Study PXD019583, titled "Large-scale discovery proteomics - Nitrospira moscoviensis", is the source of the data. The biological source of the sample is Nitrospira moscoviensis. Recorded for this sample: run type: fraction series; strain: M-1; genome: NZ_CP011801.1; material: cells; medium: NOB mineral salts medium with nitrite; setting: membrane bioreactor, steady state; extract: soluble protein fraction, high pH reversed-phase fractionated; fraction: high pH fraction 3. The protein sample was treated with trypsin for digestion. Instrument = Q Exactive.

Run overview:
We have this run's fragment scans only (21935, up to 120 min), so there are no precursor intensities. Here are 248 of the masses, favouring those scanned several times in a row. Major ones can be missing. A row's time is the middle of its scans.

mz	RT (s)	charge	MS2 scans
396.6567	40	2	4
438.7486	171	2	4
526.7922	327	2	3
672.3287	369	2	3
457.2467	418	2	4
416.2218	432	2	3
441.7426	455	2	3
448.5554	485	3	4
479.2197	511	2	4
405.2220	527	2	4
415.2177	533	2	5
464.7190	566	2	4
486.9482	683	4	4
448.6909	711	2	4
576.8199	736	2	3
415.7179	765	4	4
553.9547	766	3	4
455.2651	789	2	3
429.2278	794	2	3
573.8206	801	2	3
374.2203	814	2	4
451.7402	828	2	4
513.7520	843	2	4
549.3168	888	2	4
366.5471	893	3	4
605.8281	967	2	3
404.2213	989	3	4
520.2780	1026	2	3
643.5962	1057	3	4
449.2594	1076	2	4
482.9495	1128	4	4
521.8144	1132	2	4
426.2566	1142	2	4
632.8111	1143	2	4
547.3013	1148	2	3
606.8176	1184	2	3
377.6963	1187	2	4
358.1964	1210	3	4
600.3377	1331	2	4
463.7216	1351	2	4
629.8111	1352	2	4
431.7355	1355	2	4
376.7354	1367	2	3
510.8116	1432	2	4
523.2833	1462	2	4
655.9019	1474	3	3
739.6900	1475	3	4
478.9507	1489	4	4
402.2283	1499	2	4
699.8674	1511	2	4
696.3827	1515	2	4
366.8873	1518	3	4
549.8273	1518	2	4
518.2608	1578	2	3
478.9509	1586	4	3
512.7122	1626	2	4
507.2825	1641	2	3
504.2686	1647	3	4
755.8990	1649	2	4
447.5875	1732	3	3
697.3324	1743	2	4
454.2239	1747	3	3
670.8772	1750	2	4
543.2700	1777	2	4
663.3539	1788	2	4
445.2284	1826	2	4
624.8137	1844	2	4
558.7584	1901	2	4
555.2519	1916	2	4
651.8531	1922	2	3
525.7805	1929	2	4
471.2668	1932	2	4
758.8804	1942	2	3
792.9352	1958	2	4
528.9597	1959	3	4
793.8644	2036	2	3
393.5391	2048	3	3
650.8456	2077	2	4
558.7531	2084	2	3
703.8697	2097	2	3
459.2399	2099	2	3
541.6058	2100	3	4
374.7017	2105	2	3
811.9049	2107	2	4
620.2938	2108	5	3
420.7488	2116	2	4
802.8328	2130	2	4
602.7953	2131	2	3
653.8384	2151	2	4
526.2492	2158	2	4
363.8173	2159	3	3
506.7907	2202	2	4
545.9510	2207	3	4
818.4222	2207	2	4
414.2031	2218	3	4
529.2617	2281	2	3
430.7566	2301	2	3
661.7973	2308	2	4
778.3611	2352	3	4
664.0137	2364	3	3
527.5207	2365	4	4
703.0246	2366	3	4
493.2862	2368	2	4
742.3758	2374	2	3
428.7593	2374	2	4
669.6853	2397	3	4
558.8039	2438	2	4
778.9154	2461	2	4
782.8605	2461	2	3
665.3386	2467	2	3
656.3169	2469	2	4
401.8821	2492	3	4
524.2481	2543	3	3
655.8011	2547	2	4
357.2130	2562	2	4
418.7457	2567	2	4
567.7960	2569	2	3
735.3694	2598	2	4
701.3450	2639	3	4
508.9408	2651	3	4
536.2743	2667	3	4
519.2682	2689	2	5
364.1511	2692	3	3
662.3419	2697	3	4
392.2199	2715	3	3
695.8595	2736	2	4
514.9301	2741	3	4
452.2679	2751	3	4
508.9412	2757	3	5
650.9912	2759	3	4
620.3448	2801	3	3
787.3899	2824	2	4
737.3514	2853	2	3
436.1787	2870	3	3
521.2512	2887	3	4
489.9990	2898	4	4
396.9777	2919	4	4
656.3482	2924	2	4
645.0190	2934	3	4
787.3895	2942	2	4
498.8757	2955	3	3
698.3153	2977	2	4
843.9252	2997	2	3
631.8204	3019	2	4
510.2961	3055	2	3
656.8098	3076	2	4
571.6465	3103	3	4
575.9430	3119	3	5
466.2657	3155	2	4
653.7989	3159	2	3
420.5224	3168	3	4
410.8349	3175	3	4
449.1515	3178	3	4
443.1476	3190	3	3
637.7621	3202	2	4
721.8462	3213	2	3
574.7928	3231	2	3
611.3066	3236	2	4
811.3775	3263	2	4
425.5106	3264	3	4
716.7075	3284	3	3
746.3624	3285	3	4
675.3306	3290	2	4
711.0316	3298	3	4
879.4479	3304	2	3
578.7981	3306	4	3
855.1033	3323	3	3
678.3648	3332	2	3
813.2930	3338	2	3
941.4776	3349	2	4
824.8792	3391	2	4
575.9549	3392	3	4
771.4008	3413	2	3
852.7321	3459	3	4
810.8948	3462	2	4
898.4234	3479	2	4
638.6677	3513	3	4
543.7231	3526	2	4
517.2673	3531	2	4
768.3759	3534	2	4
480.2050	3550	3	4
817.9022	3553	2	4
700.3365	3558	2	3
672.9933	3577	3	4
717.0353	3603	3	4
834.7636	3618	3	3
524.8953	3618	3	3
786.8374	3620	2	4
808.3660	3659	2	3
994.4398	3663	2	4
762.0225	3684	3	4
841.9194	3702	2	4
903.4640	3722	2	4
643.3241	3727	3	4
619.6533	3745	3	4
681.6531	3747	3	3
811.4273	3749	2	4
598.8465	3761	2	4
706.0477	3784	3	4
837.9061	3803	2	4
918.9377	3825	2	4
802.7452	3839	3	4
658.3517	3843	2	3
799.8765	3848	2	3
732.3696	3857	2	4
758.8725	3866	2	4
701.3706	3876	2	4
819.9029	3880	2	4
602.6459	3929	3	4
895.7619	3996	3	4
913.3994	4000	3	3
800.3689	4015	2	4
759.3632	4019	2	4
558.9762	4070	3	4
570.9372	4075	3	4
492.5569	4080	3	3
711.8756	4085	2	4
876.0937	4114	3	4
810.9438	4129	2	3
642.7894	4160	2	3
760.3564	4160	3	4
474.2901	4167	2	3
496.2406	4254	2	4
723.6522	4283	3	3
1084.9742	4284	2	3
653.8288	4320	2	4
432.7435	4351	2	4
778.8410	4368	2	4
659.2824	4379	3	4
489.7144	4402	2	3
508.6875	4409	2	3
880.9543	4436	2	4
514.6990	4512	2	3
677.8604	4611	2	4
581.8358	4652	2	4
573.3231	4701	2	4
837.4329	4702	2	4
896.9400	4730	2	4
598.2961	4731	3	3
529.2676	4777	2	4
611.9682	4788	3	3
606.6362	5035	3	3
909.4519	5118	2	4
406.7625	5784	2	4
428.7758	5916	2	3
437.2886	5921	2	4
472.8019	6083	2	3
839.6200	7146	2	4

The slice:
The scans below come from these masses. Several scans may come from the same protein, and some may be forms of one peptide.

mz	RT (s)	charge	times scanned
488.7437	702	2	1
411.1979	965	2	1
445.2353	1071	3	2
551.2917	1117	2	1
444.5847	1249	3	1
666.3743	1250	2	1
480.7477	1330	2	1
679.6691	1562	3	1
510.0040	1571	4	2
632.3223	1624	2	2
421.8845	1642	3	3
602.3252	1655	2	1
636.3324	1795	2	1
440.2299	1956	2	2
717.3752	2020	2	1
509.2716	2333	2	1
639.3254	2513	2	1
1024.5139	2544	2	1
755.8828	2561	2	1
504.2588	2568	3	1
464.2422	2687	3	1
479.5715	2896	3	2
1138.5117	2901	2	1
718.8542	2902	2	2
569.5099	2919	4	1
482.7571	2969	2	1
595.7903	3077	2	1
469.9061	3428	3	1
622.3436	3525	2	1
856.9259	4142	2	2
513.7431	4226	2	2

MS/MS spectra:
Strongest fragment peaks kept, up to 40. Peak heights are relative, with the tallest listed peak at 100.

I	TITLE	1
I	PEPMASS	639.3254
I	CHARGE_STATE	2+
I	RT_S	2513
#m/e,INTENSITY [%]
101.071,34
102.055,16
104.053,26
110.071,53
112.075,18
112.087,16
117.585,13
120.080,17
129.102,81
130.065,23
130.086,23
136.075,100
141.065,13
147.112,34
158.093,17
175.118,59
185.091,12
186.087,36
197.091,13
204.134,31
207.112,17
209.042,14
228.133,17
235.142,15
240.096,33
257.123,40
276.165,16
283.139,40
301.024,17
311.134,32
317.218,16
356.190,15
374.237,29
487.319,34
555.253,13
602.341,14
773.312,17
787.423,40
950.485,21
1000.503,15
Fragment matches:
y1+: 147.112
y2+: 204.134
y3+: 317.218
y4+: 374.237
y5+: 487.319
y6+: 602.341
y9+: 787.423
y10+: 950.485
b2+: 186.087
b3+: 257.123
y1-H2O+: 129.102
y1-NH3+: 130.086
b3-NH3+: 240.096
b4-NH3+: 311.134
b9-H2O+: 773.312
a1+: 101.071
a2+: 158.093
int. GLG: 228.133
imm Y: 136.075
Candidate: QGAAYGGADIGLGK (confidence 0.99)
From: Arginine--tRNA ligase (argS, A0A0K2GGE3)

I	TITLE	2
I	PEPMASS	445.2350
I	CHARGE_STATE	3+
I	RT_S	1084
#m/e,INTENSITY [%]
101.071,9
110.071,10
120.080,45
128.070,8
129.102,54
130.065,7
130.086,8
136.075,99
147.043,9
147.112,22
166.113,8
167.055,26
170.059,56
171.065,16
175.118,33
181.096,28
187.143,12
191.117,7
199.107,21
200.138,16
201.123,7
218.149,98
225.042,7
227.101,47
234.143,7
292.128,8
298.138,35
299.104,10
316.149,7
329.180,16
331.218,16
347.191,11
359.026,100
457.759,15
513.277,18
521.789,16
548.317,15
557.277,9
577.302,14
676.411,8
Fragment matches:
y1+: 175.118
y2+: 331.218
y2++: 166.113
y9++: 457.759
y10++: 521.789
b2+: 292.128
y5-NH3+: 557.277
y10-NH3++: 513.277
y11-NH3++: 577.302
imm Q: 101.071
imm Y: 136.075
Candidate: YQQGAVIAGDRR (confidence 0.90)
From: Proteasome subunit beta (prcB, A0A0K2GG69)

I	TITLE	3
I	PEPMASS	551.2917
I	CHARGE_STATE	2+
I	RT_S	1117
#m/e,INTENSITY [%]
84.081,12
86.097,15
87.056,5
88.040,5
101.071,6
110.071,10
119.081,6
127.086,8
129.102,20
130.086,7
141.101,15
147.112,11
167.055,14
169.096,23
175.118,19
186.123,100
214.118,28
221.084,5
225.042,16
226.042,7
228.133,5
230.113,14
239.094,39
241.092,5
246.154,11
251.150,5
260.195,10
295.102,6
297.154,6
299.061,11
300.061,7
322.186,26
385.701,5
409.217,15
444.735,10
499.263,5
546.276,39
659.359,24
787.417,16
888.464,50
Fragment matches:
y1+: 175.118
y2+: 246.154
y3+: 409.217
y4+: 546.276
y5+: 659.359
y6+: 787.417
y7+: 888.464
y7++: 444.735
b2+: 214.118
y6-NH3++: 385.701
b3-H2O+: 297.154
a1+: 87.056
a2+: 186.123
int. TQ: 230.113
int. LH: 251.150
imm L/I: 86.097
imm Q: 101.071
imm H: 110.071
Candidate: NVTQLHYAR (confidence 0.99)
From: Phosphomethylpyrimidine synthase (thiC, A0A0K2G9W3)

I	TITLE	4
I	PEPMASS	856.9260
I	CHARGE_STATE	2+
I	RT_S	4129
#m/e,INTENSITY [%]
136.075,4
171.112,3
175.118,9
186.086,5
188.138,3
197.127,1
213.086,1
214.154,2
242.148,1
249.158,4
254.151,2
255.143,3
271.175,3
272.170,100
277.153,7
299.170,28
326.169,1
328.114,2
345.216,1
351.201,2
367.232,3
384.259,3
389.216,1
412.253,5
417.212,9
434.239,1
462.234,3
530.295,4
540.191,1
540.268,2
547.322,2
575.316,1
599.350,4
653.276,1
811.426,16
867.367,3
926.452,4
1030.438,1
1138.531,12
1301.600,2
Fragment matches:
y1+: 175.118
y2+: 272.170
y5+: 599.350
y7+: 811.426
y8+: 926.452
y10+: 1138.531
y11+: 1301.600
b2+: 171.112
b3+: 299.170
b4+: 412.253
b5+: 575.316
y2-NH3+: 255.143
a3+: 271.175
a4+: 384.259
a5+: 547.322
int. GQ: 186.086
int. PD: 213.086
int. QL-CO: 214.154
int. QL: 242.148
int. LY-CO: 249.158
int. LY: 277.153
int. PDI: 326.169
int. PDD: 328.114
int. GQLY: 462.234
int. PDDPD: 540.191
int. PDIVD: 540.268
int. PDDPDI: 653.276
imm Y: 136.075
Candidate: LGQLYPDDPDIVDPR (confidence 0.99)
From: Uncharacterized protein (NITMOv2_4343, A0A0K2GIM3)

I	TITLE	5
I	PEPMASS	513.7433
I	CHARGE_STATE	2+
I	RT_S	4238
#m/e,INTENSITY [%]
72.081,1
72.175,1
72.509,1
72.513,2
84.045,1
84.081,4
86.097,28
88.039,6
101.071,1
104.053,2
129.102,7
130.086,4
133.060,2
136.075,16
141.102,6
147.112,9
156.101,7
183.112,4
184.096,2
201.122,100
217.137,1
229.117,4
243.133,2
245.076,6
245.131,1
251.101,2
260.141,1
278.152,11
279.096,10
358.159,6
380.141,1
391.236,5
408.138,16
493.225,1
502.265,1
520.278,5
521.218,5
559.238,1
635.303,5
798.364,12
Fragment matches:
y1+: 147.112
y2+: 278.152
y3+: 391.236
y4+: 520.278
y5+: 635.303
y6+: 798.364
b2+: 229.117
y1-H2O+: 129.102
y1-NH3+: 130.086
y2-H2O+: 260.141
y4-H2O+: 502.265
a1+: 88.039
a2+: 201.122
int. LM-CO: 217.137
int. EL: 243.133
int. DE: 245.076
int. LM: 245.131
int. YD-CO: 251.101
int. YD: 279.096
int. DEL: 358.159
int. YDE: 408.138
int. IYDE: 521.218
imm E-H2O: 84.045
imm K-NH3: 84.081
imm L/I: 86.097
imm M: 104.053
imm Y: 136.075
Candidate: DIYDELMK (confidence 0.99)
From: Proteasome subunit beta (prcB, A0A0K2GG69)

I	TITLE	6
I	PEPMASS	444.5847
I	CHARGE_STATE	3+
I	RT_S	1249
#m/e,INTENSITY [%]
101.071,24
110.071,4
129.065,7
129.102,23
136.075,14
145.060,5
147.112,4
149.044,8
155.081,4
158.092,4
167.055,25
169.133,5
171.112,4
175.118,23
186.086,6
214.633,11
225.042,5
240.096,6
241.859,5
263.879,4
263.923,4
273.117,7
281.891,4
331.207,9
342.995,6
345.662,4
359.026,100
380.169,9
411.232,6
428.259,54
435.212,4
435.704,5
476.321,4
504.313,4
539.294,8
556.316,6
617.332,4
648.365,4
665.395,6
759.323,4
Fragment matches:
y1+: 175.118
y3+: 331.207
y4+: 428.259
y4++: 214.633
y5+: 556.316
b4+: 504.313
b6+: 648.365
y1-NH3+: 158.092
y4-NH3+: 411.232
y5-NH3+: 539.294
a4+: 476.321
int. SGQ: 273.117
imm Q: 101.071
imm Y: 136.075
Candidate: KIYVSGQQPGVR (confidence 0.99)
From: Phosphomethylpyrimidine synthase (thiC, A0A0K2G9W3)

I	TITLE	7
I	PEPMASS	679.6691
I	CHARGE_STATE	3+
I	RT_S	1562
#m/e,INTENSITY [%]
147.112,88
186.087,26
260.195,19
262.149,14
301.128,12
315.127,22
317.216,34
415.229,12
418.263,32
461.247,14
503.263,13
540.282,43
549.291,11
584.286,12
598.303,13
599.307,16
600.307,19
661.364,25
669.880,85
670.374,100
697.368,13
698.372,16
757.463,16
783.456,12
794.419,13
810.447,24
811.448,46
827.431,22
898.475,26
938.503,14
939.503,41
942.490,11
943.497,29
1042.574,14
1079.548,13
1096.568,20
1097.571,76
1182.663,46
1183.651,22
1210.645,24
Fragment matches:
y8+: 827.431
y9+: 898.475
Candidate: LDHHQGNVTHAANEAGLPR (confidence 0.60)
From: Sigma54 dependent transcriptional regulator (NITMOv2_4539, A0A0K2GIZ2), if the peptide is right
Apparently also in the isolation window: QSVREPLQTGIK (2+), giving y1+ 147.112, y2+ 260.195, y3+ 317.216, y4+ 418.263, b5+ 600.307, b6+ 697.368, b7+ 810.447, b8+ 938.503, b10+ 1096.568

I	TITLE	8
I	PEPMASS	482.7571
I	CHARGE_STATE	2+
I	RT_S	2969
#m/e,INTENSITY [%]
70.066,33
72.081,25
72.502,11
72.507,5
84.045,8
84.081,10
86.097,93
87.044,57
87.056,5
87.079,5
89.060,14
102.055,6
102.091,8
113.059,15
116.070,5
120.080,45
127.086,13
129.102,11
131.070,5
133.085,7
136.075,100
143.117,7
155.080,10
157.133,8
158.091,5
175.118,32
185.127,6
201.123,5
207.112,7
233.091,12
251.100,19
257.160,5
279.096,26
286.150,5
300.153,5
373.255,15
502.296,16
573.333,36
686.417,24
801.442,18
Fragment matches:
y1+: 175.118
y3+: 373.255
y4+: 502.296
y5+: 573.333
y6+: 686.417
y7+: 801.442
b2+: 279.096
y1-NH3+: 158.091
y2-NH3+: 257.160
a2+: 251.100
int. IA-CO: 157.133
int. IA: 185.127
int. DIA: 300.153
imm V: 72.081
imm E-H2O: 84.045
imm L/I: 86.097
imm E: 102.055
imm Y: 136.075
Candidate: YDIAEVVR (confidence 0.99)
From: Deoxyribose-phosphate aldolase (deoC, A0A0K2GE71)

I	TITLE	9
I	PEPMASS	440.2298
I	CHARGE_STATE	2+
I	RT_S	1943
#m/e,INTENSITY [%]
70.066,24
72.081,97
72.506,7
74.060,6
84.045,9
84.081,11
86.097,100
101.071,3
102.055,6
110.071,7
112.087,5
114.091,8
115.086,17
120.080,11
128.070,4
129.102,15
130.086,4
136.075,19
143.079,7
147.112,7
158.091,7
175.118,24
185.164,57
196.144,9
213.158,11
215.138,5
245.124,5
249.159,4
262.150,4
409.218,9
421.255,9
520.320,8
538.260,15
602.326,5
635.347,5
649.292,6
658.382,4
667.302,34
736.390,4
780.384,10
Fragment matches:
y1+: 175.118
y2+: 262.150
y3+: 409.218
y4+: 538.260
y5+: 667.302
y6+: 780.384
b2+: 213.158
y1-NH3+: 158.091
y2-NH3+: 245.124
y5-H2O+: 649.292
a2+: 185.164
imm V: 72.081
imm E-H2O: 84.045
imm L/I: 86.097
imm E: 102.055
imm R-NH3: 112.087
imm F: 120.080
Candidate: VLEEFSR (confidence 0.99)
From: Sigma54 dependent transcriptional regulator (NITMOv2_4539, A0A0K2GIZ2)
Apparently also in the isolation window: AATDVFVR (2+), giving b2+ 143.079, y3+ 421.255, y4+ 520.320, y5+ 635.347, y6+ 736.390

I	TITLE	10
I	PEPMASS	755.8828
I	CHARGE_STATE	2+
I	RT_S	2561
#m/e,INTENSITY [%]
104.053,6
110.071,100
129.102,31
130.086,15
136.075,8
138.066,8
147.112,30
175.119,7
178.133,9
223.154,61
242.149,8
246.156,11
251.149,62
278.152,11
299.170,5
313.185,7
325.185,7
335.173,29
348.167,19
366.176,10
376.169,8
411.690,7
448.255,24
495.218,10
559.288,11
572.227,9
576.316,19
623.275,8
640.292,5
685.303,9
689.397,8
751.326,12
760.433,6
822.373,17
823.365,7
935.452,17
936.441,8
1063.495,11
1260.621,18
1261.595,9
Fragment matches:
y1+: 147.112
y2+: 278.152
y3+: 335.173
y4+: 448.255
y5+: 576.316
y6+: 689.397
y7+: 760.433
y11+: 1260.621
b2+: 251.149
b3+: 366.176
b4+: 495.218
b5+: 623.275
b6+: 751.326
b6++: 376.169
b7+: 822.373
b7++: 411.690
b8+: 935.452
y1-H2O+: 129.102
y1-NH3+: 130.086
y5-NH3+: 559.288
b3-H2O+: 348.167
a2+: 223.154
int. IQ: 242.149
int. QIG: 299.170
int. QAI: 313.185
imm M: 104.053
imm H: 110.071
Candidate: HLDEQQAIQIGMK (confidence 0.99)
From: Phosphomethylpyrimidine synthase (thiC, A0A0K2G9W3)

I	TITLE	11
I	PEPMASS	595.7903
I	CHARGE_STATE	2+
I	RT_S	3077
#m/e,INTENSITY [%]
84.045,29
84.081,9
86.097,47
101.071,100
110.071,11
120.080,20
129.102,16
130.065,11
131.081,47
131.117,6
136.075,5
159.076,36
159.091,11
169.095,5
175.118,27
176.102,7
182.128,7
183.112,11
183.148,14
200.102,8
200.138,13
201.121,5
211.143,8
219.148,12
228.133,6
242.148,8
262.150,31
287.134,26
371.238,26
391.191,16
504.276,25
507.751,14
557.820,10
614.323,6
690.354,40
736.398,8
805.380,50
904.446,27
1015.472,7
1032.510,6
Fragment matches:
y1+: 175.118
y2+: 262.150
y3+: 391.191
y4+: 504.276
y5+: 690.354
y6+: 805.380
y7+: 904.446
y8+: 1032.510
b2+: 159.076
b3+: 287.134
y8-NH3+: 1015.472
y8-H2O++: 507.751
a2+: 131.081
int. AQ: 200.102
int. QV-CO: 200.138
int. QV: 228.133
imm E-H2O: 84.045
imm L/I: 86.097
imm Q: 101.071
imm W: 159.091
Candidate: SAQVDWLESR (confidence 0.99)
From: Ribonuclease VapC (vapC, A0A0K2GGQ0)

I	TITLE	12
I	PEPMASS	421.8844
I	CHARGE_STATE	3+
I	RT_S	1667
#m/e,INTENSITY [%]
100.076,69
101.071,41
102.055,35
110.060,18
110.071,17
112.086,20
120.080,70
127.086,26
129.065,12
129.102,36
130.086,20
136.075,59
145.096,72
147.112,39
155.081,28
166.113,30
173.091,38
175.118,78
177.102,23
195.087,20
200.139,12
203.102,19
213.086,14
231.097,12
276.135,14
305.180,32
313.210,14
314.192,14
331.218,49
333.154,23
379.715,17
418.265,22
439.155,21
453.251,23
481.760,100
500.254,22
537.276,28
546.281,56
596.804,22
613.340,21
Fragment matches:
y1+: 175.118
y2+: 331.218
y2++: 166.113
y6++: 379.715
y7++: 453.251
y8++: 481.760
y9++: 546.281
y10++: 596.804
b2+: 173.091
y2-H2O+: 313.210
y2-NH3+: 314.192
y4-NH3+: 500.254
y5-NH3+: 613.340
y9-H2O++: 537.276
b2-H2O+: 155.081
a2+: 145.096
int. TE-CO: 203.102
int. TE-H2O: 213.086
int. TE: 231.097
int. FQ: 276.135
int. GFQ: 333.154
imm Q: 101.071
imm E: 102.055
imm R-NH3: 112.086
imm F: 120.080
Candidate: ATEGFQIADRR (confidence 0.99)
From: Proteasome subunit beta (prcB, A0A0K2GG69)

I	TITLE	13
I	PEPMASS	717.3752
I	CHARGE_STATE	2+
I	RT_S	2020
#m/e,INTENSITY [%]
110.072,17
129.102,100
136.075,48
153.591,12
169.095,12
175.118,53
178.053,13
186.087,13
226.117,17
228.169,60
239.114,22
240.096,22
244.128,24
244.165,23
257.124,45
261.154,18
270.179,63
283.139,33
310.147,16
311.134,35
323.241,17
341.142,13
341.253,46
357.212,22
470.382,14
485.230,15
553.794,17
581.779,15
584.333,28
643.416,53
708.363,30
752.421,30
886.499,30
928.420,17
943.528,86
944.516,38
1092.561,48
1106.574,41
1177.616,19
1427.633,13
Against scan 1, this peptide measures about 156.10 Da heavier. Shared peaks include scan 1's b2+ and b3+. Moved by the same mass: that scan's y5+ to 643.416 (y6+ here), y9+ to 943.528 (y10+ here), y10+ to 1106.574 (y11+ here).
Fragment matches:
y1+: 175.118
y6+: 643.416
y9+: 886.499
y10+: 943.528
y11+: 1106.574
y11++: 553.794
y12+: 1177.616
b2+: 186.087
b3+: 257.124
b3-H2O+: 239.114
b3-NH3+: 240.096
b4-H2O+: 310.147
b4-NH3+: 311.134
p-H2O++: 708.363
imm Y: 136.075
Candidate: QGAAYGGADIGLGKR (confidence 0.99)
From: Arginine--tRNA ligase (argS, A0A0K2GGE3)

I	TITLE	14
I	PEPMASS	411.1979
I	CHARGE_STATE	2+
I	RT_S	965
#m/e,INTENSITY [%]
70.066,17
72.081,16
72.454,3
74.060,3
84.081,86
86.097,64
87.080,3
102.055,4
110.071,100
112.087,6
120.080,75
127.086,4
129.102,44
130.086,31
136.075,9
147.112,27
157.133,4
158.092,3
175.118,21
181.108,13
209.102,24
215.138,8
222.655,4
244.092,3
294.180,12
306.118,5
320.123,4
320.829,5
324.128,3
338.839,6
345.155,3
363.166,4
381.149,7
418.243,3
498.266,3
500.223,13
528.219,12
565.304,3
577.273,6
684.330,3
Fragment matches:
y1+: 147.112
y2+: 294.180
y4+: 498.266
y6+: 684.330
b2+: 209.102
b3+: 324.128
b4+: 381.149
b5+: 528.219
y1-H2O+: 129.102
y1-NH3+: 130.086
b3-H2O+: 306.118
a2+: 181.108
a5+: 500.223
int. ADG: 244.092
int. DGF: 320.123
imm K-NH3: 84.081
imm H: 110.071
imm F: 120.080
Candidate: HADGFFK (confidence 0.99)
From: Uncharacterized protein (NITMOv2_1370, A0A0K2GB31)

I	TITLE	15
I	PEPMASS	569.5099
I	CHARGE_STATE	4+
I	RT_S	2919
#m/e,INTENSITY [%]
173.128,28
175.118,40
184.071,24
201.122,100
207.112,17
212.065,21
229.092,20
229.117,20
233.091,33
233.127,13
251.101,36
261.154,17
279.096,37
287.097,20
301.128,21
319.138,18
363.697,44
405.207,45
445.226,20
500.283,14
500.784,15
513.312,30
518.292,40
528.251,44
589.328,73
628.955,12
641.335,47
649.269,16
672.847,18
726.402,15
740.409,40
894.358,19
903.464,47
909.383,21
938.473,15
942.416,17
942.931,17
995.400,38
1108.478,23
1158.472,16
Fragment matches:
y3+: 261.154
y5+: 405.207
y6+: 518.292
y7+: 589.328
y8++: 363.697
y9++: 445.226
y18++: 942.416
b2+: 279.096
y6-H2O+: 500.283
a2+: 251.101
Candidate: YDITGGRYEESDYHAIGSGGK (confidence 0.90)
From: Proteasome subunit beta (prcB, A0A0K2GG69)

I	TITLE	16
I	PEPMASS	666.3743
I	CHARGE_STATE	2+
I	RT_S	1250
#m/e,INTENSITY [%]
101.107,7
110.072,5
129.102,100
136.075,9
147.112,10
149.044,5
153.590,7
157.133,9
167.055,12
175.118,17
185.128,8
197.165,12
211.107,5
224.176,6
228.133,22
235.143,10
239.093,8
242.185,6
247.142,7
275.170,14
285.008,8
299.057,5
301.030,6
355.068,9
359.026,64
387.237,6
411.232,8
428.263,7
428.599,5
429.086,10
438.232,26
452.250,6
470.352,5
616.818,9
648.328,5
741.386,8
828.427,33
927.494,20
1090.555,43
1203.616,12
Fragment matches:
y1+: 175.118
y4+: 428.263
y7+: 741.386
y8+: 828.427
y9+: 927.494
y10+: 1090.555
b2+: 242.185
y4-NH3+: 411.232
b2-H2O+: 224.176
b3-H2O+: 387.237
a1+: 101.107
imm Y: 136.075
Candidate: KIYVSGQQPGVR (confidence 0.99)
From: Phosphomethylpyrimidine synthase (thiC, A0A0K2G9W3)

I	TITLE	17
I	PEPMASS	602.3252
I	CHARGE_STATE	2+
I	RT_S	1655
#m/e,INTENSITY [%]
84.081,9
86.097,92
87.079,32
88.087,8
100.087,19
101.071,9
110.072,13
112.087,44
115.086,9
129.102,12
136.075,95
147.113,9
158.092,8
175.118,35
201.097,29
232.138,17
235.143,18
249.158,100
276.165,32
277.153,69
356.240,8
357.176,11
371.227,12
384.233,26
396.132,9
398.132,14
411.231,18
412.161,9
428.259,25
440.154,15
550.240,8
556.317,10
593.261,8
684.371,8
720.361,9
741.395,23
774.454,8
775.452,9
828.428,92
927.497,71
Compared with scan 6, the neutral mass is about 128.10 Da lighter. Shared peaks include that scan's y1+, y4+ and y5+.
Fragment matches:
y1+: 175.118
y4+: 428.259
y5+: 556.317
y6+: 684.371
y7+: 741.395
y8+: 828.428
y9+: 927.497
b2+: 277.153
y1-NH3+: 158.092
y4-NH3+: 411.231
a2+: 249.158
imm L/I: 86.097
imm Q: 101.071
imm R-NH3: 112.087
imm Y: 136.075
Candidate: IYVSGQQPGVR (confidence 0.99)
From: Phosphomethylpyrimidine synthase (thiC, A0A0K2G9W3)

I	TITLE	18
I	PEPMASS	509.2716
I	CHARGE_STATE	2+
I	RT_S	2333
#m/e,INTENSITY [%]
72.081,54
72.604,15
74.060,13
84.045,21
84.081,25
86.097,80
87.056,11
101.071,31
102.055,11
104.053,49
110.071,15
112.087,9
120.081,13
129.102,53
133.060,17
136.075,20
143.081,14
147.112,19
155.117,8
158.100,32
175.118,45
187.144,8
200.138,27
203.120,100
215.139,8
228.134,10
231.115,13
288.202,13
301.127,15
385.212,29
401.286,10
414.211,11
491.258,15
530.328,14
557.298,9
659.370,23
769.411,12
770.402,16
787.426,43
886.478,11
Fragment matches:
y1+: 175.118
y2+: 288.202
y3+: 401.286
y4+: 530.328
y5+: 659.370
y6+: 787.426
b2+: 231.115
y6-H2O+: 769.411
y6-NH3+: 770.402
y6-H2O++: 385.212
a2+: 203.120
int. VQ-CO: 200.138
int. VQ: 228.134
imm V: 72.081
imm E-H2O: 84.045
imm L/I: 86.097
imm Q: 101.071
imm E: 102.055
imm M: 104.053
imm R-NH3: 112.087
Candidate: MVQEELLR (confidence 0.99)
From: Ribonuclease VapC (vapC, A0A0K2GGQ0)

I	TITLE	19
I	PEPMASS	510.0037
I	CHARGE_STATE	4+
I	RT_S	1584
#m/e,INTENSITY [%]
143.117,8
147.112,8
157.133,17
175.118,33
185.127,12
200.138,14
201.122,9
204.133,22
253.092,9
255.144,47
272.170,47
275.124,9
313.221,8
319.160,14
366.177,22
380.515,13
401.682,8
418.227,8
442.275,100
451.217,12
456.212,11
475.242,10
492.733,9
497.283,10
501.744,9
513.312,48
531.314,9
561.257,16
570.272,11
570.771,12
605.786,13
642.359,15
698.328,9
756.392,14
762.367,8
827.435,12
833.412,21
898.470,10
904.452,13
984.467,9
Fragment matches:
y1+: 175.118
y2+: 272.170
y4+: 442.275
y5+: 513.312
y6+: 642.359
y7+: 756.392
y8+: 827.435
y9+: 898.470
b3+: 366.177
b7++: 401.682
b8++: 451.217
b9++: 501.744
b10++: 570.272
b10+++: 380.515
b11++: 605.786
b13++: 698.328
y2-NH3+: 255.144
b9-H2O+: 984.467
b9-H2O++: 492.733
b10-H2O++: 561.257
a2+: 201.122
int. DH: 253.092
int. HH: 275.124
b10++ M+1: 570.771
Candidate: LDHHQGNVTHAANEAGLPR (confidence 0.99)
From: Sigma54 dependent transcriptional regulator (NITMOv2_4539, A0A0K2GIZ2)

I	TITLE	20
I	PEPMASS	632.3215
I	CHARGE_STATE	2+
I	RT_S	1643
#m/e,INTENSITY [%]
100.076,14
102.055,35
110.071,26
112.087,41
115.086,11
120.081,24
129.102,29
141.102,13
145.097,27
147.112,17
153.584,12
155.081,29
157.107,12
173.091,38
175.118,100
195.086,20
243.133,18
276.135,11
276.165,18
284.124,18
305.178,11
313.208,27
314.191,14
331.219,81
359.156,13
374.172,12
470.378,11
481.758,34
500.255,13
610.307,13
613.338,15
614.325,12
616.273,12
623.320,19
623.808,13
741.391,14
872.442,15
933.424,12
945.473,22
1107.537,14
The same neutral mass as scan 12, at another charge and at about the same time. The peaks in common include that scan's b2+, y1+, y2+ and y8++.
Fragment matches:
y1+: 175.118
y2+: 331.219
y8++: 481.758
b2+: 173.091
b4+: 359.156
b9+: 933.424
y1-H2O+: 157.107
y2-H2O+: 313.208
y2-NH3+: 314.191
y4-NH3+: 500.255
y5-NH3+: 613.338
y6-NH3+: 741.391
y8-NH3+: 945.473
b2-H2O+: 155.081
b3-H2O+: 284.124
b6-H2O+: 616.273
a2+: 145.097
p-H2O++: 623.320
p-NH3++: 623.808
int. FQ: 276.135
imm E: 102.055
imm R-NH3: 112.087
imm F: 120.081
Candidate: ATEGFQIADRR (confidence 0.99)
From: Proteasome subunit beta (prcB, A0A0K2GG69)

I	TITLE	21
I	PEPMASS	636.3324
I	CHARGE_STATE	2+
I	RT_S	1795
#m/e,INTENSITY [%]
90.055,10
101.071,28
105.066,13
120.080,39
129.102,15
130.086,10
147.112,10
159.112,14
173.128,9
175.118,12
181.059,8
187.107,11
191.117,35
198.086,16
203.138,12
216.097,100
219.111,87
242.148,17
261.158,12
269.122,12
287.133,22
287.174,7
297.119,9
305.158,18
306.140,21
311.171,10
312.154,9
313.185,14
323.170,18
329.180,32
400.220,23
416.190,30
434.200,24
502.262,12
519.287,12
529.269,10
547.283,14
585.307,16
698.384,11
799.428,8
Fragment matches:
y1+: 175.118
y5+: 585.307
y6+: 698.384
y7+: 799.428
y7++: 400.220
a2+: 173.128
a3+: 287.174
imm Q: 101.071
Candidate: LSNGTTIANPQR (confidence 0.60)
From: Putative long-chain fatty acid outer membrane transporter (NITMOv2_1031, A0A0K2GA58), if the peptide is right

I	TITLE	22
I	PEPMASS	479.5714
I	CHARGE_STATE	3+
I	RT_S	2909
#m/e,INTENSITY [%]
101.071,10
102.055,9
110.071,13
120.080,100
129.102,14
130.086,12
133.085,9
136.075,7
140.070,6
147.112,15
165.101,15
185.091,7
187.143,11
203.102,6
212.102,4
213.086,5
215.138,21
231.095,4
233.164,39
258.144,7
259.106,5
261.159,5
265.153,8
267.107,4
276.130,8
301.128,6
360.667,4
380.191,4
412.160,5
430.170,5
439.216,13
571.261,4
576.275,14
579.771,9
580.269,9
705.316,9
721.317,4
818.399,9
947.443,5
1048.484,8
Fragment matches:
y1+: 147.112
y3+: 439.216
y4+: 576.275
y5+: 705.316
y6+: 818.399
y7+: 947.443
y8+: 1048.484
b2+: 261.159
y1-H2O+: 129.102
y1-NH3+: 130.086
y2-H2O+: 258.144
y9-H2O++: 579.771
y9-NH3++: 580.269
a2+: 233.164
int. TE-CO: 203.102
int. TE-H2O: 213.086
int. TE: 231.095
int. EH: 267.107
int. HY: 301.128
int. LEH: 380.191
int. EHY-H2O: 412.160
int. EHY: 430.170
imm Q: 101.071
imm E: 102.055
imm H: 110.071
imm F: 120.080
imm Y: 136.075
Candidate: LFQTELEHYEK (confidence 0.99)
From: Proteasome subunit beta (prcB, A0A0K2GG69)

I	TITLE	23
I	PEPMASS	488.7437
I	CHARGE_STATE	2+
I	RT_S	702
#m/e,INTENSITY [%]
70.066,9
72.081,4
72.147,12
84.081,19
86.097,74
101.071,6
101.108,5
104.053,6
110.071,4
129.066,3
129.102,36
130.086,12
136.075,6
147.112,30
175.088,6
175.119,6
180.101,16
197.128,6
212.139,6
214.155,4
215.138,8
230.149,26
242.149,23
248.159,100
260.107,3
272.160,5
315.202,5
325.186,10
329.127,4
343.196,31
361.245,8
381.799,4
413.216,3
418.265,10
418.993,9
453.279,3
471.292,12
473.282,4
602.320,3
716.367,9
Fragment matches:
y1+: 175.119
y5+: 473.282
y6+: 602.320
y7+: 716.367
b2-CH4SO+: 197.128
imm V: 72.081
imm L/I: 86.097
imm M: 104.053
Candidate: LM[+15.9949]NEAVAGR (confidence 0.95)
From: Deoxyribose-phosphate aldolase (deoC, A0A0K2GE71)

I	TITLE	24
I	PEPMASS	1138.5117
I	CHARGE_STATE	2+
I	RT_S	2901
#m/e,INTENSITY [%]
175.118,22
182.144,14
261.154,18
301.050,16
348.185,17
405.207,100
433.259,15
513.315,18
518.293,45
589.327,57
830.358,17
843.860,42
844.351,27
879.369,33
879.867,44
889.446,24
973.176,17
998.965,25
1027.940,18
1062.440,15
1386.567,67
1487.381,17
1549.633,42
Fragment matches:
y3+: 261.154
y4+: 348.185
y5+: 405.207
y6+: 518.293
y7+: 589.327
y9+: 889.446
y19++: 998.965
b12+: 1386.567
b13+: 1549.633
b15++: 879.369
b19-NH3++: 1027.940
b15++ M+1: 879.867
Candidate: YDITGGRYEESDYHAIGSGGK as its M+1 isotope (confidence 0.90)
From: Proteasome subunit beta (prcB, A0A0K2GG69)

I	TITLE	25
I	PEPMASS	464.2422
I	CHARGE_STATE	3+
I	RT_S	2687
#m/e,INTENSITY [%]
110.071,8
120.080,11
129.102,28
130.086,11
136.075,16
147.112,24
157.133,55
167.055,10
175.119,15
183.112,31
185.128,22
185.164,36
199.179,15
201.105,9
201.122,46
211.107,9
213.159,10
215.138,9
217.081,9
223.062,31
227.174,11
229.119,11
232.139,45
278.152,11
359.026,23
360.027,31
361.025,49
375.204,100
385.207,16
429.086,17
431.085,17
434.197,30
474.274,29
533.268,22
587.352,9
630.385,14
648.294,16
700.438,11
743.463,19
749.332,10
Fragment matches:
y1+: 175.119
y2+: 232.139
y4+: 434.197
y5+: 533.268
y6+: 648.294
y7+: 749.332
b2+: 213.159
a2+: 185.164
Candidate: LVTASGITDVSDGR (confidence 0.99)
From: Proteasome subunit beta (prcB, A0A0K2GG69)
Apparently also in the isolation window: EVIIVPMK (2+), giving y1+ 147.112, b2+ 229.119, y2+ 278.152, y3+ 375.204, y4+ 474.274, y5+ 587.352, y6+ 700.438

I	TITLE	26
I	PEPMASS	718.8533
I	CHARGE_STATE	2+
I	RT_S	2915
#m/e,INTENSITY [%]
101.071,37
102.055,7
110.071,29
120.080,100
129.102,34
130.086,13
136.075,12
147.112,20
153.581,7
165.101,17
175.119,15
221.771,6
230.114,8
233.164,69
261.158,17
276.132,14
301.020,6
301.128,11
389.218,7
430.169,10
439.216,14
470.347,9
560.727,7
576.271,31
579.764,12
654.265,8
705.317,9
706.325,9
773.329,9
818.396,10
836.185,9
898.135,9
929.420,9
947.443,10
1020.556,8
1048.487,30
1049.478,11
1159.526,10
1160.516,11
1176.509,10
Same neutral mass as scan 22, at another charge and at about the same time. Shared peaks include scan 22's b2+, y1+, y3+, y4+, y5+, y6+, y7+ and y8+.
Fragment matches:
y1+: 147.112
y3+: 439.216
y4+: 576.271
y5+: 705.317
y6+: 818.396
y7+: 947.443
y8+: 1048.487
b2+: 261.158
b3+: 389.218
y1-H2O+: 129.102
y1-NH3+: 130.086
y7-H2O+: 929.420
y9-NH3+: 1159.526
y9-H2O++: 579.764
a2+: 233.164
int. QT: 230.114
int. FQ: 276.132
int. HY: 301.128
int. EHY: 430.169
imm Q: 101.071
imm E: 102.055
imm H: 110.071
imm F: 120.080
imm Y: 136.075
Candidate: LFQTELEHYEK (confidence 0.99)
From: Proteasome subunit beta (prcB, A0A0K2GG69)

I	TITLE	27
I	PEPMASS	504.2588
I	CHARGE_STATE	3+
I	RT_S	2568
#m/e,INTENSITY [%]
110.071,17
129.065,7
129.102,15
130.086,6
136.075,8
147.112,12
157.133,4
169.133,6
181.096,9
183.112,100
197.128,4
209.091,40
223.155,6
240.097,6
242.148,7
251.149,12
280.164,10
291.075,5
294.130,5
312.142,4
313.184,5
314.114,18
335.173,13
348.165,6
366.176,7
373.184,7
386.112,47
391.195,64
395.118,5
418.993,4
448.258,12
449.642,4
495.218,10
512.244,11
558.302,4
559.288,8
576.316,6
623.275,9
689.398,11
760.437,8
Same neutral mass as scan 10, at another charge and at about the same time. Shared peaks include scan 10's b4+, b5+, y1+, y3+, y4+, y5+, y6+ and y7+.
Fragment matches:
y1+: 147.112
y3+: 335.173
y4+: 448.258
y5+: 576.316
y6+: 689.398
y7+: 760.437
b2+: 251.149
b3+: 366.176
b4+: 495.218
b5+: 623.275
b5++: 312.142
y1-H2O+: 129.102
y1-NH3+: 130.086
y5-NH3+: 559.288
b3-H2O+: 348.165
a2+: 223.155
int. QAI: 313.184
imm H: 110.071
Candidate: HLDEQQAIQIGMK (confidence 0.99)
From: Phosphomethylpyrimidine synthase (thiC, A0A0K2G9W3)

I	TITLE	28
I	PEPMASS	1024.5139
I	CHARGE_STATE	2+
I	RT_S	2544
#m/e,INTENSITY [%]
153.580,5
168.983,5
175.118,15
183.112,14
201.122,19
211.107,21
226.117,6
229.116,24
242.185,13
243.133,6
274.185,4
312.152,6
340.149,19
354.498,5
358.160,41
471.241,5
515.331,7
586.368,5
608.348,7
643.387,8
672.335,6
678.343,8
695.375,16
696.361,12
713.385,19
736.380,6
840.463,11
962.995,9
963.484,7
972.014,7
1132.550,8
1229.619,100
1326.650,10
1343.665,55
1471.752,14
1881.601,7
Fragment matches: none
Candidate: unassigned

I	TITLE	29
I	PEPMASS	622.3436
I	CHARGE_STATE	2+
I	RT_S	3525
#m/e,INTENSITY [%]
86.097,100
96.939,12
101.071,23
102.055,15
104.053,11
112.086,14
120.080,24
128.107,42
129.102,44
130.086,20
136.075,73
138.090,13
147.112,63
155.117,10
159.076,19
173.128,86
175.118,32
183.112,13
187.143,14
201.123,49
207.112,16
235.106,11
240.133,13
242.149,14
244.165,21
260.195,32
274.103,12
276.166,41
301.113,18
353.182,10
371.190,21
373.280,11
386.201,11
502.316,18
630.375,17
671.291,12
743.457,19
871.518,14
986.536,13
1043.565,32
Fragment matches:
y1+: 147.112
y2+: 260.195
y3+: 373.280
y4+: 502.316
y5+: 630.375
y6+: 743.457
y7+: 871.518
y8+: 986.536
y9+: 1043.565
b2+: 201.123
y1-H2O+: 129.102
y1-NH3+: 130.086
b2-H2O+: 183.112
b3-H2O+: 240.133
a2+: 173.128
int. TG: 159.076
int. QL: 242.149
int. TGD: 274.103
int. GDQ: 301.113
int. LQE-H2O: 353.182
int. LQE: 371.190
imm L/I: 86.097
imm Q: 101.071
imm E: 102.055
Candidate: VTGDQLQEILK (confidence 0.99)
From: Formate dehydrogenase, gamma subunit (fdsG, A0A0K2GH83)

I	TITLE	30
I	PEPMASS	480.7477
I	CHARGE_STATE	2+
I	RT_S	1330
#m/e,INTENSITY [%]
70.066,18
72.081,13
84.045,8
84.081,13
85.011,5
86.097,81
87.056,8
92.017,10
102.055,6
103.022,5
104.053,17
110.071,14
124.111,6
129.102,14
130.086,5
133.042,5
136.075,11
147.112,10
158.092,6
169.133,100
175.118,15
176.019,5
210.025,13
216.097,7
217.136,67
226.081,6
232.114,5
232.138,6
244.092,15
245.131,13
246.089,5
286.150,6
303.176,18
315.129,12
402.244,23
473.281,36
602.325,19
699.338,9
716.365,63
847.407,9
Compared with scan 23, the neutral mass is about 15.99 Da lighter. The peaks in common include that scan's y1+, y5+, y6+ and y7+.
Fragment matches:
y1+: 175.118
y2+: 232.138
y3+: 303.176
y4+: 402.244
y5+: 473.281
y6+: 602.325
y7+: 716.365
y8+: 847.407
b2+: 245.131
y1-NH3+: 158.092
y3-NH3+: 286.150
y7-NH3+: 699.338
a2+: 217.136
int. NE-CO: 216.097
int. NE-H2O: 226.081
int. NE: 244.092
int. MN: 246.089
int. NEA: 315.129
imm V: 72.081
imm E-H2O: 84.045
imm L/I: 86.097
imm N: 87.056
imm E: 102.055
imm M: 104.053
Candidate: LMNEAVAGR (confidence 0.99)
From: Deoxyribose-phosphate aldolase (deoC, A0A0K2GE71)

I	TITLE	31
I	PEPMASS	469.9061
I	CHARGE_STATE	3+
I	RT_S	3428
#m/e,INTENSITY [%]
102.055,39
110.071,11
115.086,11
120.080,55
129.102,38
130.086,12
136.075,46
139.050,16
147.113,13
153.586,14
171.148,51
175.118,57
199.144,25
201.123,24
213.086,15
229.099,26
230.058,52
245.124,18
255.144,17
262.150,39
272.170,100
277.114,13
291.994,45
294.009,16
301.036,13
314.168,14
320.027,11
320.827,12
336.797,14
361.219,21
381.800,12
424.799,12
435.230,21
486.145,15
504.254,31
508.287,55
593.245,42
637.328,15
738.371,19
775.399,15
Fragment matches:
y1+: 175.118
y2+: 262.150
y3+: 361.219
y4+: 508.287
y5+: 637.328
y6+: 738.371
b2+: 199.144
b3+: 314.168
y2-NH3+: 245.124
a2+: 171.148
imm E: 102.055
imm F: 120.080
Candidate: VVDLNETEFVSR (confidence 0.99)
From: Acetolactate synthase small subunit (ilvH, A0A0K2G8V2)

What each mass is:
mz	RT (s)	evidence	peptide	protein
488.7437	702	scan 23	LM[+15.9949]NEAVAGR	deoC
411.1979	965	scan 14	HADGFFK	Uncharacterized protein (A0A0K2GB31)
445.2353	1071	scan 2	YQQGAVIAGDRR	prcB
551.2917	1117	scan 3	NVTQLHYAR	thiC
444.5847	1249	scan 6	KIYVSGQQPGVR	thiC
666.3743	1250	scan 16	KIYVSGQQPGVR	thiC
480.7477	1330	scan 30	LMNEAVAGR	deoC
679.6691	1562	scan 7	LDHHQGNVTHAANEAGLPR (uncertain)	Sigma54 dependent transcriptional regulator (A0A0K2GIZ2), if the peptide is right
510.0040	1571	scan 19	LDHHQGNVTHAANEAGLPR	Sigma54 dependent transcriptional regulator (A0A0K2GIZ2)
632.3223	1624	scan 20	ATEGFQIADRR	prcB
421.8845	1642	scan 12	ATEGFQIADRR	prcB
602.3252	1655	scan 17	IYVSGQQPGVR	thiC
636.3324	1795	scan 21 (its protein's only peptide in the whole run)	LSNGTTIANPQR (uncertain)	Putative long-chain fatty acid outer membrane transporter (A0A0K2GA58), if the peptide is right (rests on one peptide)
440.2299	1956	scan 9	VLEEFSR	Sigma54 dependent transcriptional regulator (A0A0K2GIZ2)
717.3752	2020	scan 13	QGAAYGGADIGLGKR	argS
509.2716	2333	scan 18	MVQEELLR	vapC
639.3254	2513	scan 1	QGAAYGGADIGLGK	argS
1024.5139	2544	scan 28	unknown	-
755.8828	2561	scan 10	HLDEQQAIQIGMK	thiC
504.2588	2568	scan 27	HLDEQQAIQIGMK	thiC
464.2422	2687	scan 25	LVTASGITDVSDGR	prcB
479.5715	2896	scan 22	LFQTELEHYEK	prcB
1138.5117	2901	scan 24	YDITGGRYEESDYHAIGSGGK as its M+1 isotope	prcB
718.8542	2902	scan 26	LFQTELEHYEK	prcB
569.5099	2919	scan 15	YDITGGRYEESDYHAIGSGGK	prcB
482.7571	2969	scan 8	YDIAEVVR	deoC
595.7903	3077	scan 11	SAQVDWLESR	vapC
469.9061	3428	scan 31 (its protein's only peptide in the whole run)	VVDLNETEFVSR	ilvH (rests on one peptide)
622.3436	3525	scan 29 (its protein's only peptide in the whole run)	VTGDQLQEILK	fdsG (rests on one peptide)
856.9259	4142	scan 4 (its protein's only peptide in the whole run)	LGQLYPDDPDIVDPR	Uncharacterized protein (A0A0K2GIM3) (rests on one peptide)
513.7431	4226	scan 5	DIYDELMK	prcB

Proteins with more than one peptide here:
- Scans 1 and 13: 2 peptides of Arginine--tRNA ligase (argS, A0A0K2GGE3). These scans cover residues 115-129 of its 576 residues.
- Scans 2, 5, 12, 15, 20, 22, 24, 25 and 26: 6 peptides of Proteasome subunit beta (prcB, A0A0K2GG69). These scans cover residues 62-84, 112-122, 173-193, 245-258 and 261-268 of its 275 residues.
- Scans 3, 6, 10, 16, 17 and 27: 4 peptides of Phosphomethylpyrimidine synthase (thiC, A0A0K2G9W3). These scans cover residues 32-43, 142-150 and 608-620 of its 635 residues.
- Scans 8, 23 and 30: 2 peptides of Deoxyribose-phosphate aldolase (deoC, A0A0K2GE71). These scans cover residues 110-117 and 171-179 of its 224 residues.
- Scans 9 and 19: 2 peptides of Sigma54 dependent transcriptional regulator (NITMOv2_4539, A0A0K2GIZ2). These scans cover residues 424-430 and 437-455 of its 472 residues. Scan 7 may belong here too.
- Scans 11 and 18: 2 peptides of Ribonuclease VapC (vapC, A0A0K2GGQ0). These scans cover residues 18-27 and 55-62 of its 131 residues.